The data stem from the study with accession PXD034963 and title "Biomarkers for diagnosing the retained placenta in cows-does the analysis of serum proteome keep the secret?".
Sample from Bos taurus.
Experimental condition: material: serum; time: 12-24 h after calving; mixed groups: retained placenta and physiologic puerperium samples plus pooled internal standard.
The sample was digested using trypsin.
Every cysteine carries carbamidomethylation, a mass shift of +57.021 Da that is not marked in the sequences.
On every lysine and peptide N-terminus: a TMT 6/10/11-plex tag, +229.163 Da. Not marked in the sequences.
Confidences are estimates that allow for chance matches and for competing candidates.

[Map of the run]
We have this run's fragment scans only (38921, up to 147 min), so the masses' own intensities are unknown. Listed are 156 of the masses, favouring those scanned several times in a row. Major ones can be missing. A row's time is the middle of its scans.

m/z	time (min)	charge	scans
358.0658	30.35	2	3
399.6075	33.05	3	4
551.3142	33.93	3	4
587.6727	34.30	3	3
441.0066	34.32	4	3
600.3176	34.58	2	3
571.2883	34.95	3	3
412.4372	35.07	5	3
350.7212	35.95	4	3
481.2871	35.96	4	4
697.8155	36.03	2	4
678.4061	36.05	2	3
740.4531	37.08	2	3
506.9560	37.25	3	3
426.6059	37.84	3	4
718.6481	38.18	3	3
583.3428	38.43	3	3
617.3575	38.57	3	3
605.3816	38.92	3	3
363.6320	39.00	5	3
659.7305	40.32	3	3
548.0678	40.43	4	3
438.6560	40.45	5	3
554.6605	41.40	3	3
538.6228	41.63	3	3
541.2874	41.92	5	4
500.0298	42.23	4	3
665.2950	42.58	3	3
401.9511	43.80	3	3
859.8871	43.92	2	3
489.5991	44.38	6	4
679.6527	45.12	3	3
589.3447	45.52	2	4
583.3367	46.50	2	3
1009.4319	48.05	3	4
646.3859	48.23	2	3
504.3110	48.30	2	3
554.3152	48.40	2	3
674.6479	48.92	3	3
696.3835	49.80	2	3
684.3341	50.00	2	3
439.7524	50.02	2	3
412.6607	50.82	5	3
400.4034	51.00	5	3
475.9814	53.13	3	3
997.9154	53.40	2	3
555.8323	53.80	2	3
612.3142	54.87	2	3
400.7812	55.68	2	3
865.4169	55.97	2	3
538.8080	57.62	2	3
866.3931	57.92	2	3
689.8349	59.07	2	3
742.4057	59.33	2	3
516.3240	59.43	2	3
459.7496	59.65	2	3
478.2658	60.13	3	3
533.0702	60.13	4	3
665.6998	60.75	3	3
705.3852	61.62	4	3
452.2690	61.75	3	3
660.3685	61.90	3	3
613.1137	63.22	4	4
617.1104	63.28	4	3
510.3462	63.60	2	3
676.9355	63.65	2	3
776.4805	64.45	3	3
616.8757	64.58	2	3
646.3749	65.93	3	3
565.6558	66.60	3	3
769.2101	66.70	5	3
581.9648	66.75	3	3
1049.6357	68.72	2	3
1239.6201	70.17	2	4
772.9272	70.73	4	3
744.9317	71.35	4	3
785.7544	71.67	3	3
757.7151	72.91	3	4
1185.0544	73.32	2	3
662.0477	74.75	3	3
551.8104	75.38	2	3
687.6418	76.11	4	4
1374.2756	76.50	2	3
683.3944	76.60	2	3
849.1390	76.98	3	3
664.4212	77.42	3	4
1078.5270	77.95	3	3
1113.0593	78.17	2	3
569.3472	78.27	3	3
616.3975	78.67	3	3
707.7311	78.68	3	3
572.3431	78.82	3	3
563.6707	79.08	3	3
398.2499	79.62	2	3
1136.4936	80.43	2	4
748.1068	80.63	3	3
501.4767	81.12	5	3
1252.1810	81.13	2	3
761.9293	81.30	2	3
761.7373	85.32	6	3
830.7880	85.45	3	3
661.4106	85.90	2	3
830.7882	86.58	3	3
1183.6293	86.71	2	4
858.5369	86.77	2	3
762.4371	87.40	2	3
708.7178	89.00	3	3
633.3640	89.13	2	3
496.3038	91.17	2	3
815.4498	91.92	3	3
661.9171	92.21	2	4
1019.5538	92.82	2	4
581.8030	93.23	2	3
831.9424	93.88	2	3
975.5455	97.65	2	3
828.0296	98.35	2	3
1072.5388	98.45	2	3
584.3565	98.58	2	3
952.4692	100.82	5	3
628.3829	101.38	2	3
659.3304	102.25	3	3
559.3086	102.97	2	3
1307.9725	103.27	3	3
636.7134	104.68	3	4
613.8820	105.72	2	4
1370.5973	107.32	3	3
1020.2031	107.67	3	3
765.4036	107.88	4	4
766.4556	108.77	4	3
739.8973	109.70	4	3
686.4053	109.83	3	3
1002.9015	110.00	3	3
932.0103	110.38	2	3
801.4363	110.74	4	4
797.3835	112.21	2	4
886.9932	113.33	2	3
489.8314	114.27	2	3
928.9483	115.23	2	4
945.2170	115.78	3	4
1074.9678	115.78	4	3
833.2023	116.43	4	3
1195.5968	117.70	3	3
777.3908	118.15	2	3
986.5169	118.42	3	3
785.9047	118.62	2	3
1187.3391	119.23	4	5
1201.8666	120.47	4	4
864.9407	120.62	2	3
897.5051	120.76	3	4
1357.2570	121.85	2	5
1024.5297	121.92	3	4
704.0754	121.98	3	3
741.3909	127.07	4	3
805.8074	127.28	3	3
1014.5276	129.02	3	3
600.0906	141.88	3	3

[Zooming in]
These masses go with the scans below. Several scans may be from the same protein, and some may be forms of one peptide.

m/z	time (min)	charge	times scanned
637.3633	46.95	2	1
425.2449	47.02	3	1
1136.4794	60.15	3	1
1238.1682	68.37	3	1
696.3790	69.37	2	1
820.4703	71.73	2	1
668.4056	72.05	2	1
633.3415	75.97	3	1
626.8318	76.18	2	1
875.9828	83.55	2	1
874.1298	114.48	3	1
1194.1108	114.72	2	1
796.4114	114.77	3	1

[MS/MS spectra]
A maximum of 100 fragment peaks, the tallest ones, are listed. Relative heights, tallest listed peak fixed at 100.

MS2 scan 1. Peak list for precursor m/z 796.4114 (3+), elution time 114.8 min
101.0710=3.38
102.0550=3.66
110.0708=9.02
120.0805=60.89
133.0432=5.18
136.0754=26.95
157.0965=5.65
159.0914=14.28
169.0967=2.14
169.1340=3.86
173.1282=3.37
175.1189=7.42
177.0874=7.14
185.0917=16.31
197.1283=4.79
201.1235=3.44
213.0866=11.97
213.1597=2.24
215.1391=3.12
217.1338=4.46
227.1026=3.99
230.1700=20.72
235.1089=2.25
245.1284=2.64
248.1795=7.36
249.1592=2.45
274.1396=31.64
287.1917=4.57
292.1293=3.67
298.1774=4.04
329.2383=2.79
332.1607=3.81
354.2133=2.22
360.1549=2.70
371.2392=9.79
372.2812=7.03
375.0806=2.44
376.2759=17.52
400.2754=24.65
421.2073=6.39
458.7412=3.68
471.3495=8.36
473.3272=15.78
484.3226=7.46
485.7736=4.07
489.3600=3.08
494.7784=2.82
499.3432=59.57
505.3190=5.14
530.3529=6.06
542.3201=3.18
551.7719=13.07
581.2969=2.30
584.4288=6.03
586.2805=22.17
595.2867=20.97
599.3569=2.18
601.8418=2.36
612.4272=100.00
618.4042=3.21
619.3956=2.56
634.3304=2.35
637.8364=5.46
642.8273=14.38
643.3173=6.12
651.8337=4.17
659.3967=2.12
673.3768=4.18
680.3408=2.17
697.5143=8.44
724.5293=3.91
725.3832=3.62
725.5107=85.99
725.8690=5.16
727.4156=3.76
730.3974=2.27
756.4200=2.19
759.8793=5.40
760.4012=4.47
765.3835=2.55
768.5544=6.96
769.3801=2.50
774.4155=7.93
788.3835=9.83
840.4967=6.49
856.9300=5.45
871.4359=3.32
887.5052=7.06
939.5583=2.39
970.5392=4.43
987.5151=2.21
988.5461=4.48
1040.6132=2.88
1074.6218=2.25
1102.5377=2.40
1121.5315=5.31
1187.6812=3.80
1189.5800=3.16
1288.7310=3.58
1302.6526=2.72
Assigned peaks:
120.0805 → imm F
274.1396 → y3
136.0754 → imm Y
586.2805 → b9-H2O 2+
595.2867 → b9 2+
230.1700 → cleaved tag
642.8273 → b10-H2O 2+
551.7719 → b8 2+
788.3835 → b13-H2O 2+
110.0708 → imm H
177.0874 → y2
421.2073 → y4
759.8793 → b12-H2O 2+
651.8337 → b10 2+
332.1607 → internal FPS
458.7412 → b6 2+
292.1293 → internal FSG
102.0550 → imm E
1189.5800 → b9
1302.6526 → b10
1102.5377 → b8
987.5151 → b7
ID: IYHGSEADSIFSGFLIFPSA
Confidence: 90%
Another precursor seems to contribute: VTNETLTLTFTVLQDIPVR [z=3] - y1 175.1189, y3 371.2392, y4 484.3226, b4 673.3768, y6 727.4156, b5 774.4155, y7 840.4967, b6 887.5052, y8 939.5583, b7 988.5461, y9 1040.6132, y10 1187.6812, y11 1288.7310

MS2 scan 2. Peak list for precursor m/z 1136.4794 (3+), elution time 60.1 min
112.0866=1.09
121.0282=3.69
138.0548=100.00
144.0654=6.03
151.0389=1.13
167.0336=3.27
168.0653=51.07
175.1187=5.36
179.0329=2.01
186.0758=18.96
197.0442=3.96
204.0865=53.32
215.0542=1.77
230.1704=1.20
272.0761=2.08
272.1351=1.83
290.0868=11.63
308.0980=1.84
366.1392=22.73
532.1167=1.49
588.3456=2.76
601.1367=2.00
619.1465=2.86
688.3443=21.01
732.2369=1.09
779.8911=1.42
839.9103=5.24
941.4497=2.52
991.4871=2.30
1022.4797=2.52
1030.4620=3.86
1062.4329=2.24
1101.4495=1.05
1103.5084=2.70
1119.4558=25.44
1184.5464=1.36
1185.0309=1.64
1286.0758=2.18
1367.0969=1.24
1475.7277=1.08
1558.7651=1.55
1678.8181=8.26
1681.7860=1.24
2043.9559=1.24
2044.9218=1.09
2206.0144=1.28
Assigned peaks:
138.0548 → ox HexNAc fragment
204.0865 → ox HexNAc
168.0653 → ox HexNAc-2H2O
366.1392 → ox HexHexNAc
688.3443 → y6
186.0758 → ox HexNAc-H2O
290.0868 → ox NeuGc-H2O
1678.8181 → Y1
144.0654 → ox HexNAc fragment
175.1187 → y1
839.9103 → Y1 2+
1103.5084 → Y4 2+
1022.4797 → Y3 2+
941.4497 → Y2 2+
308.0980 → ox NeuGc
1184.5464 → Y5 2+
2206.0144 → Y4
2043.9559 → Y3
230.1704 → cleaved tag
112.0866 → imm R-NH3
1475.7277 → Y0
ID: EN(+1929.67)ISDPTSPMR as its M+2 isotope
Confidence: 90%

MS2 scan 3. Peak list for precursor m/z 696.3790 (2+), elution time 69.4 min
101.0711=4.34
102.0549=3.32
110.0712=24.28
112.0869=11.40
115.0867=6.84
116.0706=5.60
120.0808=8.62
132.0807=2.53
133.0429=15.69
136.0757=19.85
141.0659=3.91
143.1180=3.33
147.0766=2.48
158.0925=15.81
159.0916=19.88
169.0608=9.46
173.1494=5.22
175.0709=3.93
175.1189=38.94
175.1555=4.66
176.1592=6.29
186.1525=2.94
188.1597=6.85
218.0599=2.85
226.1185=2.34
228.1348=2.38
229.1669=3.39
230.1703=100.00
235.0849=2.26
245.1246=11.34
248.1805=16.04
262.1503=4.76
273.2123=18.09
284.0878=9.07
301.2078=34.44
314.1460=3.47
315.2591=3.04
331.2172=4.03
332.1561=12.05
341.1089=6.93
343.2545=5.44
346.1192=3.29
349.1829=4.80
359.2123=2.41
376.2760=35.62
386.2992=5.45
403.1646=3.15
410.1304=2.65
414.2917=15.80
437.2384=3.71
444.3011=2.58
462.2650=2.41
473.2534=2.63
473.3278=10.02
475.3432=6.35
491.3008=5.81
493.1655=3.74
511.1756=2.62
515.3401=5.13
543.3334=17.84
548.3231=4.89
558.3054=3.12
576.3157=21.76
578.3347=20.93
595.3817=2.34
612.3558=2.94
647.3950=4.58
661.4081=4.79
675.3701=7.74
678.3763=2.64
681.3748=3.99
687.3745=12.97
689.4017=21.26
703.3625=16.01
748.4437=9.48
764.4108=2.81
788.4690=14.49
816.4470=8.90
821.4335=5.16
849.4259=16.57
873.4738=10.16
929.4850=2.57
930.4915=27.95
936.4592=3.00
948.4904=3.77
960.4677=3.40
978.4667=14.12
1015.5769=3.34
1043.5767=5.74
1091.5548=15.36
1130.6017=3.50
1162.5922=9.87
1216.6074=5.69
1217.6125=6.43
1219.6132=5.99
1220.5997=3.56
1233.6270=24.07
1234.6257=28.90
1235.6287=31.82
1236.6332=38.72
Assigned peaks:
230.1703 → cleaved tag
175.1189 → y1
301.2078 → b1
930.4915 → b7
576.3157 → y6
689.4017 → y7
273.2123 → a1
543.3334 → b3
849.4259 → y8
703.3625 → b4
158.0925 → y1-NH3
414.2917 → b2
133.0429 → imm C(cam)
1091.5548 → y10
978.4667 → y9
687.3745 → p-H2O 2+
332.1561 → y3-NH3
112.0869 → imm R-NH3
245.1246 → y2-NH3
873.4738 → b6
816.4470 → b5
675.3701 → a4
1043.5767 → b8
386.2992 → a2
515.3401 → a3
349.1829 → y3
262.1503 → y2
1130.6017 → b9
960.4677 → y9-H2O
1015.5769 → a8
102.0549 → imm E
403.1646 → internal LEC
558.3054 → y6-H2O
462.2650 → y4
228.1348 → internal IGG
ID: ALECIGGISSR
Confidence: 99%

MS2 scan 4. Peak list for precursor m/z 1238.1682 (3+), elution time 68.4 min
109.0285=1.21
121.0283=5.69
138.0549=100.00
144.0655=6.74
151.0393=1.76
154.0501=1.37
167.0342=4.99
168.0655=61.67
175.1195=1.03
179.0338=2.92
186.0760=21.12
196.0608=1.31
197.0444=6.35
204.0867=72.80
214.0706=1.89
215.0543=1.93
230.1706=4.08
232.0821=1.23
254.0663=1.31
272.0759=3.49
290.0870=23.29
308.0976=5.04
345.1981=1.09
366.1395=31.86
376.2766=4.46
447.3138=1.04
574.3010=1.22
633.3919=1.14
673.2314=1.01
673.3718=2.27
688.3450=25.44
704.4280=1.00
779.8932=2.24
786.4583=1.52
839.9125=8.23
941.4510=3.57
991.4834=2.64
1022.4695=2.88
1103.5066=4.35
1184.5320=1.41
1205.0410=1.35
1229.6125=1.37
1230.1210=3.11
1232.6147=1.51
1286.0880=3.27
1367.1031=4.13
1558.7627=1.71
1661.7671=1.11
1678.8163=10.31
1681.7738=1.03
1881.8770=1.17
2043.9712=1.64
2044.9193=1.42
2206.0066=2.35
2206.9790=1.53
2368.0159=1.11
Assigned peaks:
138.0549 → ox HexNAc fragment
204.0867 → ox HexNAc
168.0655 → ox HexNAc-2H2O
366.1395 → ox HexHexNAc
688.3450 → y6
290.0870 → ox NeuGc-H2O
186.0760 → ox HexNAc-H2O
1678.8163 → Y1
839.9125 → Y1 2+
144.0655 → ox HexNAc fragment
308.0976 → ox NeuGc
1103.5066 → Y4 2+
230.1706 → cleaved tag
941.4510 → Y2 2+
1022.4695 → Y3 2+
2206.0066 → Y4
673.3718 → b4
2043.9712 → Y3
1184.5320 → Y5 2+
1881.8770 → Y2
2368.0159 → Y5
175.1195 → y1
ID: EN(+2236.76)ISDPTSPMR
Confidence: 90%

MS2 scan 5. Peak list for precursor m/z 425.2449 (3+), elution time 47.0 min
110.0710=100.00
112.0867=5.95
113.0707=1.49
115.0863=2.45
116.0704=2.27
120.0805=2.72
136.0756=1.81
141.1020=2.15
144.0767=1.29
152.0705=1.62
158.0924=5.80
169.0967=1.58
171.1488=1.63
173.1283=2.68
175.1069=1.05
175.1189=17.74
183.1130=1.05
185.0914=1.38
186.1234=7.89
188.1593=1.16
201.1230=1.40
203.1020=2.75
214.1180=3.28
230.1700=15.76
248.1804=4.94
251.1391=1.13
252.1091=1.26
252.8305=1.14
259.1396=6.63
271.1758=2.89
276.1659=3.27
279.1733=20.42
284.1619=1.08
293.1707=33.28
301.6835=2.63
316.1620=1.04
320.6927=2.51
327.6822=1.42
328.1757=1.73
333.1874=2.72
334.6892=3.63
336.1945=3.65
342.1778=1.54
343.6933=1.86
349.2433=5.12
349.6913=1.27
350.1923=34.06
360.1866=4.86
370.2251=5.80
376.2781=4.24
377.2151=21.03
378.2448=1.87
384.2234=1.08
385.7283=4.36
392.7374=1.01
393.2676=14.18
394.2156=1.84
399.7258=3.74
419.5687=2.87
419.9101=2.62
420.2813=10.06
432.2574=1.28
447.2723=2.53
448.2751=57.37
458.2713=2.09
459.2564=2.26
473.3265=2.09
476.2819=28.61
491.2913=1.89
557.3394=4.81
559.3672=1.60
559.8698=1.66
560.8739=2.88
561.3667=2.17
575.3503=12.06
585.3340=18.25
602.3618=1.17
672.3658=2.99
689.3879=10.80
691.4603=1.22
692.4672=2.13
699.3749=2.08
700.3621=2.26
Assigned peaks:
110.0710 → imm H
448.2751 → b2
350.1923 → b4 2+
293.1707 → b3 2+
476.2819 → y4
377.2151 → y3
279.1733 → y5-H2O 2+
585.3340 → b3
175.1189 → y1
230.1700 → cleaved tag
575.3503 → y5
689.3879 → y6
420.2813 → a2
186.1234 → internal NV-CO
259.1396 → y2-NH3
112.0867 → imm R-NH3
158.0924 → y1-NH3
349.2433 → a1
360.1866 → y3-NH3
557.3394 → a3
399.7258 → b5 2+
336.1945 → y6-H2O 2+
214.1180 → internal NV
276.1659 → y2
672.3658 → y6-NH3
419.5687 → p-NH3 3+
203.1020 → internal TT
120.0805 → imm F
173.1283 → internal VT-CO
459.2564 → y4-NH3
458.2713 → y4-H2O
699.3749 → b4
201.1230 → internal VT
185.0914 → internal TT-H2O
252.1091 → internal HN
284.1619 → b3-H2O 2+
175.1069 → internal TT-CO
183.1130 → internal VT-H2O
ID: FAHNVVTTR
Confidence: 99%

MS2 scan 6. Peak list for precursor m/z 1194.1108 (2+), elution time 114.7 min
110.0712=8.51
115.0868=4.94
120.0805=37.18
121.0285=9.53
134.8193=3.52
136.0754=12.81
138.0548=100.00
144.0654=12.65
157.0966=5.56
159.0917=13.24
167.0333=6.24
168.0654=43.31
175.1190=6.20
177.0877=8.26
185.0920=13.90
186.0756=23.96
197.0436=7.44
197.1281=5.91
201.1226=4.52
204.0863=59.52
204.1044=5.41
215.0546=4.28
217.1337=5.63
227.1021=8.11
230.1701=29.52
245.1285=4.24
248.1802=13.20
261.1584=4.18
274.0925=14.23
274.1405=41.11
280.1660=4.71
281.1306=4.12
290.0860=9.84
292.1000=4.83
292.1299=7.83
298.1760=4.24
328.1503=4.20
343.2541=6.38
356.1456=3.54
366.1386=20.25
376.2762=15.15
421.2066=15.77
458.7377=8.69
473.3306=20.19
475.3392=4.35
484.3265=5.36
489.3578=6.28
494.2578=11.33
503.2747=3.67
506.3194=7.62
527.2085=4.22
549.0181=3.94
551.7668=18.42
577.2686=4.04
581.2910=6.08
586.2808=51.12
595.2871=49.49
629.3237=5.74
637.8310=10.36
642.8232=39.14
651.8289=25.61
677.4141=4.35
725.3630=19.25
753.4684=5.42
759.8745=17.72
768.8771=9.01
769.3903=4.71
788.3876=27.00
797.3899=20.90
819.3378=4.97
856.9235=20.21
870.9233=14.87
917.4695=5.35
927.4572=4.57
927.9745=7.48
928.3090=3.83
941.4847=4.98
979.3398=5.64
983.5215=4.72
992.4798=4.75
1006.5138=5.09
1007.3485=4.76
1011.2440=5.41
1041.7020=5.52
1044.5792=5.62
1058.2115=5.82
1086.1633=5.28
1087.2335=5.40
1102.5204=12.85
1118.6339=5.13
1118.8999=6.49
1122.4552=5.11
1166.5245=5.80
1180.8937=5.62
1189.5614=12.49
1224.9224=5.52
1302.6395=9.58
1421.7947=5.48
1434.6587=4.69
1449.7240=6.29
The same neutral mass as scan 1, at another charge and at about the same time. The peaks in common include scan 1's b8, b9, b10, b10 2+, y2, y3 and y4.
Assigned peaks:
274.1405 → y3
642.8232 → b10-H2O 2+
120.0805 → imm F
230.1701 → cleaved tag
788.3876 → b13-H2O 2+
651.8289 → b10 2+
797.3899 → b13 2+
725.3630 → b11 2+
759.8745 → b12-H2O 2+
421.2066 → y4
870.9233 → b14 2+
1102.5204 → b8
136.0754 → imm Y
1189.5614 → b9
1302.6395 → b10
768.8771 → b12 2+
110.0712 → imm H
177.0877 → y2
292.1299 → internal FSG
506.3194 → b2
343.2541 → b1
1449.7240 → b11
927.4572 → b15 2+
ID: IYHGSEADSIFSGFLIFPSA
Confidence: 99%

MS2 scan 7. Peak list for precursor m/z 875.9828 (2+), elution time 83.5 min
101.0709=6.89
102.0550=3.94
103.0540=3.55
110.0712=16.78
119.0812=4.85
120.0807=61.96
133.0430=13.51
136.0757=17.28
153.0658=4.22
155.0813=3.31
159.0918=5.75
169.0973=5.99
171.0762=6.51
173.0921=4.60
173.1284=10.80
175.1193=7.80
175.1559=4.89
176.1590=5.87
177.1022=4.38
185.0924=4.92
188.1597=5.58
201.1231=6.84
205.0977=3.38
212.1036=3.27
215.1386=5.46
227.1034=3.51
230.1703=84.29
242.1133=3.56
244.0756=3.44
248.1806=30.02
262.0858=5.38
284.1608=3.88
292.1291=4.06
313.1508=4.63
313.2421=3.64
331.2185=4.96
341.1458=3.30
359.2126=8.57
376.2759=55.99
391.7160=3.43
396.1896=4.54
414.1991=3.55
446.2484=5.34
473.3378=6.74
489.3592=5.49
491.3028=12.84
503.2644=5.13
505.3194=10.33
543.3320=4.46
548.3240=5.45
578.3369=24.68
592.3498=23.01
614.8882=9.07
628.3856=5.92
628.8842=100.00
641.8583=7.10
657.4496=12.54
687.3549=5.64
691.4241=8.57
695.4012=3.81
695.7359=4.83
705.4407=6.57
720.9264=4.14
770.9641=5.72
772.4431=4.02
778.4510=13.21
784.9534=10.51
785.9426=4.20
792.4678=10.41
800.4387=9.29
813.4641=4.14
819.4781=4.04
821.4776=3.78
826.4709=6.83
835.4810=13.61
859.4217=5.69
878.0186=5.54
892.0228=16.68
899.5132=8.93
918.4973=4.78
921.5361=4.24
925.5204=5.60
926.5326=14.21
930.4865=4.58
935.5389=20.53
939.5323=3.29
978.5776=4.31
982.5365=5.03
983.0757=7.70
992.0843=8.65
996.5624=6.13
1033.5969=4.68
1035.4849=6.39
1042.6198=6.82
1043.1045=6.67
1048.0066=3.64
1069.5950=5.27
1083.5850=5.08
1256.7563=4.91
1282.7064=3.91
Assigned peaks: -
ID: no reliable match

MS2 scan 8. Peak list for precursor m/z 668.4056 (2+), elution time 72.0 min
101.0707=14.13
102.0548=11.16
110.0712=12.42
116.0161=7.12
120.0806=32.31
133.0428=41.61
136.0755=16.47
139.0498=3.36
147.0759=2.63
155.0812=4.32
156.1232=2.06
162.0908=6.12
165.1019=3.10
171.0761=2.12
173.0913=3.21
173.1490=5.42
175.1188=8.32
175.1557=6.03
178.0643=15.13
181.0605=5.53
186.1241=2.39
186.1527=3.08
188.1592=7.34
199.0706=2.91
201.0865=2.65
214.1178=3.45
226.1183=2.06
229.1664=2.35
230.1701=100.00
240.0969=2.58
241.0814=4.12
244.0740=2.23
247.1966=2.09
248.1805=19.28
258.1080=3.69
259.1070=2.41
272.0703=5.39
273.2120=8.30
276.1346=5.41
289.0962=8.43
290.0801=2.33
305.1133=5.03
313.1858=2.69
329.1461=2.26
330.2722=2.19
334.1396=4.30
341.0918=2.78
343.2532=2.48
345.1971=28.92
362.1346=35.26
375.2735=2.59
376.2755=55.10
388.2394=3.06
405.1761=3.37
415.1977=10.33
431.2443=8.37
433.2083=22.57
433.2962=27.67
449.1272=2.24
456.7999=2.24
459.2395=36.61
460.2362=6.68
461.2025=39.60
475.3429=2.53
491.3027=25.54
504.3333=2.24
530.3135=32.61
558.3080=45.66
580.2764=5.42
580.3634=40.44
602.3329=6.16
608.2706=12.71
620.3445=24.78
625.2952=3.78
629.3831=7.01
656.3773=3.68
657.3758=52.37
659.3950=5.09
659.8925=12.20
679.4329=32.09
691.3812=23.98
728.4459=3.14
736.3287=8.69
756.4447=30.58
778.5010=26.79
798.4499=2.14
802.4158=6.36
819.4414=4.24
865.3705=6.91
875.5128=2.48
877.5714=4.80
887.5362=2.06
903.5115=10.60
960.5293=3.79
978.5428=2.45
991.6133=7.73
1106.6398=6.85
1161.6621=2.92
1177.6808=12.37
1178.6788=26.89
Assigned peaks:
230.1701 → cleaved tag
376.2755 → y1
657.3758 → b4
558.3080 → b3
580.3634 → y3
459.2395 → b2
530.3135 → a3
120.0806 → imm F
679.4329 → y4
756.4447 → b5
345.1971 → b1
433.2962 → y2
778.5010 → y5
659.8925 → p-NH3 2+
903.5115 → b6
431.2443 → a2
991.6133 → y7
629.3831 → a4
659.3950 → p-H2O 2+
877.5714 → y6
960.5293 → b7
214.1178 → internal NV
728.4459 → a5
313.1858 → internal NVV
875.5128 → a6
186.1241 → internal NV-CO
ID: DNVVVFGK
Confidence: 99%

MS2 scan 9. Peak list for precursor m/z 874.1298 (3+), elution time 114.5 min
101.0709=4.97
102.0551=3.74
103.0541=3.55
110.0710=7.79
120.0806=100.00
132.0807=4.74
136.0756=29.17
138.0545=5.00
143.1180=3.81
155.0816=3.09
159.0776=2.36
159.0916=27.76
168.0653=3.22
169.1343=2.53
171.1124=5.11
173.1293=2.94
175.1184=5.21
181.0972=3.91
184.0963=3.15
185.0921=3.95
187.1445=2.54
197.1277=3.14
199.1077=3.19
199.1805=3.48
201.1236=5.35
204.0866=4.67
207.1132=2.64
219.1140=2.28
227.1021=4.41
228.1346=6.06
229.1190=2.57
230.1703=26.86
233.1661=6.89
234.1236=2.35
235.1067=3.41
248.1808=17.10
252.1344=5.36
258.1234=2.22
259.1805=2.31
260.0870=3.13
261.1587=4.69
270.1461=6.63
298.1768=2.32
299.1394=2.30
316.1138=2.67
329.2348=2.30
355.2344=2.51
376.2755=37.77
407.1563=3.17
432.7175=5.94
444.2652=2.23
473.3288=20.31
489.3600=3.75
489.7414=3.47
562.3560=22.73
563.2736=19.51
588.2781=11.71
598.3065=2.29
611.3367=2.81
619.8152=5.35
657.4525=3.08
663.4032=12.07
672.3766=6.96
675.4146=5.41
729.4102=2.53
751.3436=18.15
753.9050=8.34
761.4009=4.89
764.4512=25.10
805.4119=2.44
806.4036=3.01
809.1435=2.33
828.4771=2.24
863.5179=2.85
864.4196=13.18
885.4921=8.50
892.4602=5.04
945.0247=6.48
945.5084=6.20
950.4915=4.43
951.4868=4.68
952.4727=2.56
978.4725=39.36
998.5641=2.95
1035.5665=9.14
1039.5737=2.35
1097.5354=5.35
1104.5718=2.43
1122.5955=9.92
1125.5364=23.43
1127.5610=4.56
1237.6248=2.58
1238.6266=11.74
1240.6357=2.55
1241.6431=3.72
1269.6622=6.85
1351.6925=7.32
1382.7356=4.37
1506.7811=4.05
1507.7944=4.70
Assigned peaks:
120.0806 → imm F
978.4725 → b6
376.2755 → y1
136.0756 → imm Y
159.0916 → imm W
230.1703 → cleaved tag
764.4512 → y4
1125.5364 → b7
562.3560 → y2
751.3436 → b4
864.4196 → b5
663.4032 → y3
1238.6266 → b8
588.2781 → b3
1122.5955 → y8
1035.5665 → y7
1351.6925 → b9
233.1661 → internal FI-CO
1269.6622 → y9
228.1346 → internal LN
201.1236 → internal VT
101.0709 → imm Q
261.1587 → internal FI
1382.7356 → y10
235.1067 → internal FS
407.1563 → internal FSGD
260.0870 → internal SGD
173.1293 → internal VT-CO
863.5179 → y5
207.1132 → internal FS-CO
1104.5718 → y8-H2O
ID: QDDYLNFILFSGDVTTWK
Confidence: 99%

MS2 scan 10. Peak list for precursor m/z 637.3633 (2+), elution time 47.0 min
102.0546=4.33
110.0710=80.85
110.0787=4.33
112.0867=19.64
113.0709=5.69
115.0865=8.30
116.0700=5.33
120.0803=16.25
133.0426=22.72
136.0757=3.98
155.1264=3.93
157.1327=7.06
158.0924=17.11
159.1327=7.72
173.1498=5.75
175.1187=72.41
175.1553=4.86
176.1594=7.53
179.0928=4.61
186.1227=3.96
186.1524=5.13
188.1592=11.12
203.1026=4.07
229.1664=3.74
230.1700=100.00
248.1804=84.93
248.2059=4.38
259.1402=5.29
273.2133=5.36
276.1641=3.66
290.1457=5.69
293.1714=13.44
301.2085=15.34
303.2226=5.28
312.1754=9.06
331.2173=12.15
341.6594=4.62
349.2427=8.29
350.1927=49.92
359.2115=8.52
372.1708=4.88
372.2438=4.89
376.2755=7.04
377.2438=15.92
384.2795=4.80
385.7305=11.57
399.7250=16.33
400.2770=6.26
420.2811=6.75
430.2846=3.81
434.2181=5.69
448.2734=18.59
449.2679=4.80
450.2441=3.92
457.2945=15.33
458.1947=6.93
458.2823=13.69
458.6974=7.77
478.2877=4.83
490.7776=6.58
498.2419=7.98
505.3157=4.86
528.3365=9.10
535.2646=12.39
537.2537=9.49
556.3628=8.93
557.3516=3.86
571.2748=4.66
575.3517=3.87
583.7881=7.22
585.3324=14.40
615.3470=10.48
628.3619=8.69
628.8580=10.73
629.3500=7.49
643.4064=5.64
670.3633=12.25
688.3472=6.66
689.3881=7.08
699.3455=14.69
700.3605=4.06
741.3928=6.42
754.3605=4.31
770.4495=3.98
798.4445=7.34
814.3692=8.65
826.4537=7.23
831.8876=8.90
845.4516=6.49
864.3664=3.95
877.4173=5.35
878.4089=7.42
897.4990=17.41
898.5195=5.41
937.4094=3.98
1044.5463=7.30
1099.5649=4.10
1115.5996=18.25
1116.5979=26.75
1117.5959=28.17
Same neutral mass as scan 5, in a different charge state and at about the same time. Recurring here: scan 5's b2, b3, b4 2+, b5 2+, y1, y2, y5 and y6.
Assigned peaks:
230.1700 → cleaved tag
110.0710 → imm H
175.1187 → y1
350.1927 → b4 2+
112.0867 → imm R-NH3
448.2734 → b2
897.4990 → b6
158.0924 → y1-NH3
399.7250 → b5 2+
120.0803 → imm F
377.2438 → b1
585.3324 → b3
628.8580 → p-NH3 2+
628.3619 → p-H2O 2+
349.2427 → a1
798.4445 → b5
826.4537 → y7
689.3881 → y6
420.2811 → a2
490.7776 → b7-H2O 2+
259.1402 → y2-NH3
449.2679 → b6 2+
770.4495 → a5
450.2441 → internal HNVV
575.3517 → y5
276.1641 → y2
ID: FAHNVVTTR
Confidence: 99%

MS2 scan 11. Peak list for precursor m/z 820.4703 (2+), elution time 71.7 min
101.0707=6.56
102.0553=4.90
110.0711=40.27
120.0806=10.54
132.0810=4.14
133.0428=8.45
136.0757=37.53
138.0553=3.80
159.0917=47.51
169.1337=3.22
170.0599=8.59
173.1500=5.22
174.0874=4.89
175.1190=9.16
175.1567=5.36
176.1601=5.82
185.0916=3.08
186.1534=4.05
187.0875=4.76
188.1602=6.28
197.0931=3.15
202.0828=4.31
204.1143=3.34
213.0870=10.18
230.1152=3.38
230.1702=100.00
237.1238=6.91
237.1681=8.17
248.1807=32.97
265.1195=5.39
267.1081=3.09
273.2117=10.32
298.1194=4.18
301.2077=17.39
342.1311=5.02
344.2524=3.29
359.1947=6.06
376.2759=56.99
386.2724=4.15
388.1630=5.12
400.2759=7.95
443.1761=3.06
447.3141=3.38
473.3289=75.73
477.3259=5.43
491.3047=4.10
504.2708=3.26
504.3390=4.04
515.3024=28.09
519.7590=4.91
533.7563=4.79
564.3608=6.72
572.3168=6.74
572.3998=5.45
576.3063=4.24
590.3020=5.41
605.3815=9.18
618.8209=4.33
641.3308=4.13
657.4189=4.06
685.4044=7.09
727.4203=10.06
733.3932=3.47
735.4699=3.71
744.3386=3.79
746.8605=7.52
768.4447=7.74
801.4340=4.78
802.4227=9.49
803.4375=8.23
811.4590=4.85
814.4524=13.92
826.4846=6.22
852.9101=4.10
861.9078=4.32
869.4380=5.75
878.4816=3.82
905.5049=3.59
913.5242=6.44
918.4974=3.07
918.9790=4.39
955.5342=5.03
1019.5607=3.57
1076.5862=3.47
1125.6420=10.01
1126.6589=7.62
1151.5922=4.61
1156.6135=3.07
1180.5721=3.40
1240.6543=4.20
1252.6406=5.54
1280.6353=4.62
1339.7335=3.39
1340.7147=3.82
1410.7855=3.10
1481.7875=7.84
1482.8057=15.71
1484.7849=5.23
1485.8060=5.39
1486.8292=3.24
Assigned peaks:
230.1702 → cleaved tag
376.2759 → y1
136.0757 → imm Y
515.3024 → b3
301.2077 → b1
814.4524 → b6
273.2117 → a1
727.4203 → y4
1125.6420 → y8
400.2759 → b2
685.4044 → b5
572.3168 → b4
564.3608 → y3
913.5242 → b7
826.4846 → y5
477.3259 → y2
955.5342 → y6
102.0553 → imm E
811.4590 → p-H2O 2+
1240.6543 → y9
657.4189 → a5
1076.5862 → b8
1339.7335 → y10
ID: AVDGIEVYSTK
Confidence: 99%

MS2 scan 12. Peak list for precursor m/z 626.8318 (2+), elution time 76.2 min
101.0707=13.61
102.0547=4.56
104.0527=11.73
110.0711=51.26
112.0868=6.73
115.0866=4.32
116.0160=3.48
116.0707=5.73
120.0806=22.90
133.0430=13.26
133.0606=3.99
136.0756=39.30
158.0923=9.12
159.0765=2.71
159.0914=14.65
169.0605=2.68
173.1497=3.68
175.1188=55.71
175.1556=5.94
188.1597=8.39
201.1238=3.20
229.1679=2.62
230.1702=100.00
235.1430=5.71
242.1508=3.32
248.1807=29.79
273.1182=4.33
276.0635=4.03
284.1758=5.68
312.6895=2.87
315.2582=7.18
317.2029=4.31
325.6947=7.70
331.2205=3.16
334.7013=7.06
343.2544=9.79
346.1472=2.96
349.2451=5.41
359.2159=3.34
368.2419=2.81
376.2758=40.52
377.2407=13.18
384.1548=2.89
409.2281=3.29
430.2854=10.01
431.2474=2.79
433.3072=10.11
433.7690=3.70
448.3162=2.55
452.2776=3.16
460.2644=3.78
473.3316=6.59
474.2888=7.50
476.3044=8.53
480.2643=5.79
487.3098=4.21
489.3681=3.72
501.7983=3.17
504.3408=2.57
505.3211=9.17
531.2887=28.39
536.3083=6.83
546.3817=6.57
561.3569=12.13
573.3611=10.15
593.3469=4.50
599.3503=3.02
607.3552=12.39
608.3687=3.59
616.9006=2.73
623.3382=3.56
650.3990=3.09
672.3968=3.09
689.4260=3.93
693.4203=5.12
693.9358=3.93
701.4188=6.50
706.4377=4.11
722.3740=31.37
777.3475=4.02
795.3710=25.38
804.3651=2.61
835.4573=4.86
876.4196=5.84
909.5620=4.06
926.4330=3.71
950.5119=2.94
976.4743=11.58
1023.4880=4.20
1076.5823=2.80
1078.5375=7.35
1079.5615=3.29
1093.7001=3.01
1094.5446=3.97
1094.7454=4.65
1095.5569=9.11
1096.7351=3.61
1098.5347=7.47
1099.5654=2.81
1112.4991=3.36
Assigned peaks:
230.1702 → cleaved tag
175.1188 → y1
722.3740 → b4
531.2887 → y4
120.0806 → imm F
101.0707 → imm Q
377.2407 → b1
607.3552 → b3
104.0527 → imm M
158.0923 → y1-NH3
476.3044 → b2
1078.5375 → b7
112.0868 → imm R-NH3
876.4196 → y7
349.2451 → a1
835.4573 → b5
273.1182 → y2-NH3
777.3475 → y6
448.3162 → a2
ID: FVMDIQDR
Confidence: 99%

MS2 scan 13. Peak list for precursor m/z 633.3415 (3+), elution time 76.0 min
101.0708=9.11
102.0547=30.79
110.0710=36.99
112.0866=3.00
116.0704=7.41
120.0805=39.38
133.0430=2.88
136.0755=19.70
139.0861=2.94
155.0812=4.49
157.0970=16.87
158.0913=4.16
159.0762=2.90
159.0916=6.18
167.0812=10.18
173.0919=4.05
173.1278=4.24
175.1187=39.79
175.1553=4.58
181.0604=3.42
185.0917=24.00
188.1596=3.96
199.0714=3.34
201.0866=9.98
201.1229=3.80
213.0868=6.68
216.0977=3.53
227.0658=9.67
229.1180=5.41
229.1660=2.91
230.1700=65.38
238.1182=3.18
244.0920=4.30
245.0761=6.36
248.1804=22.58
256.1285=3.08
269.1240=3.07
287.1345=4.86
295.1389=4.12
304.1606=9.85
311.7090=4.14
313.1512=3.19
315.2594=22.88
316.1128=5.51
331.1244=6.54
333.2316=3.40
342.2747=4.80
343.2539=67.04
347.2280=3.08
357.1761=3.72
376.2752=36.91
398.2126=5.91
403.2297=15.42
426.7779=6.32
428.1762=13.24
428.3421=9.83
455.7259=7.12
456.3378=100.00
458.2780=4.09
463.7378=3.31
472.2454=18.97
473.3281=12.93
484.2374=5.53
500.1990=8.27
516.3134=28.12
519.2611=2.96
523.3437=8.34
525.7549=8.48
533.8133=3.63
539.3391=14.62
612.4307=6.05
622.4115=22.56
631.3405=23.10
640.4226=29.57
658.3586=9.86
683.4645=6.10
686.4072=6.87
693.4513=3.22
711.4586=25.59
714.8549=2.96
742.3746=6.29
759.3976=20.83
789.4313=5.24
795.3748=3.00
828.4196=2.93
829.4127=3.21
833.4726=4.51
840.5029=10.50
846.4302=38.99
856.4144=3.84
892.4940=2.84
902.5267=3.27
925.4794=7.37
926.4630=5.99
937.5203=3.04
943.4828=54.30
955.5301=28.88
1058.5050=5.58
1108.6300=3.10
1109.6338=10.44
Assigned peaks:
456.3378 → b2
343.2539 → b1
230.1700 → cleaved tag
943.4828 → y8
175.1187 → y1
846.4302 → y7
102.0547 → imm E
640.4226 → b4
955.5301 → b7
516.3134 → y4
711.4586 → b5
185.0917 → internal PS
631.3405 → y5
315.2594 → a1
622.4115 → b4-H2O
759.3976 → y6
472.2454 → y8 2+
157.0970 → internal PS-CO
403.2297 → y3
428.1762 → internal DPSQ
840.5029 → b6
167.0812 → internal PS-H2O
201.0866 → internal AE
304.1606 → y2
428.3421 → a2
227.0658 → internal ED-H2O
101.0708 → imm Q
500.1990 → internal PSAED
925.4794 → y8-H2O
213.0868 → internal DP
331.1244 → internal SQD
245.0761 → internal ED
742.3746 → y6-NH3
683.4645 → a5
612.4307 → a4
926.4630 → y8-NH3
1058.5050 → y9
316.1128 → internal AED
229.1180 → internal DI
287.1345 → y2-NH3
244.0920 → internal QD
158.0913 → y1-NH3
295.1389 → internal PSQ-H2O
173.0919 → internal AE-CO
201.1229 → internal DI-CO
357.1761 → internal QDI
216.0977 → internal SQ
693.4513 → b5-H2O
313.1512 → internal PSQ
238.1182 → internal PSA-H2O
256.1285 → internal PSA
937.5203 → b7-H2O
112.0866 → imm R-NH3
519.2611 → y14 3+
828.4196 → y7-H2O
159.0762 → internal SA
ID: IIPSAEDPSQDIVER
Confidence: 99%

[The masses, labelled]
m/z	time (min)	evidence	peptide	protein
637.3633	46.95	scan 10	FAHNVVTTR	ITIH3
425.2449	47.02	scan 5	FAHNVVTTR	ITIH3
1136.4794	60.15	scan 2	EN(+1929.67)ISDPTSPMR as its M+2 isotope	JCHAIN
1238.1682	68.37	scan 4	EN(+2236.76)ISDPTSPMR	JCHAIN
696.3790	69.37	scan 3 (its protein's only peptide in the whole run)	ALECIGGISSR	Ig heavy chain variable region (A0A6B9SE50) (rests on one peptide)
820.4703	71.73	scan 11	AVDGIEVYSTK	ITIH3
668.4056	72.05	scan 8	DNVVVFGK	C1QA
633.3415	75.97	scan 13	IIPSAEDPSQDIVER	JCHAIN
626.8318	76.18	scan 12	FVMDIQDR	ITIH3
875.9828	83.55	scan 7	unassigned	-
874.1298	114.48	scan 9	QDDYLNFILFSGDVTTWK	ITIH3
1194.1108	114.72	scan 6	IYHGSEADSIFSGFLIFPSA	C1QA
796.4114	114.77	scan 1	IYHGSEADSIFSGFLIFPSA	C1QA

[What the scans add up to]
- Scans 1, 6 and 8: 2 peptides of Complement C1q subcomponent subunit A (C1QA, Q5E9E3). These scans cover residues 128-135 and 225-244 of its 244 residues.
- Scans 2, 4 and 13: 2 peptides of Joining chain of multimeric IgA and IgM (JCHAIN, A0AAA9SFD8). These scans cover residues 101-115 and 127-137 of its 214 residues.
- Scans 5, 9, 10, 11 and 12: 4 peptides of Inter-alpha-trypsin inhibitor heavy chain H3 (ITIH3, P56652). These scans cover residues 39-49, 58-66, 316-333 and 350-357 of its 891 residues.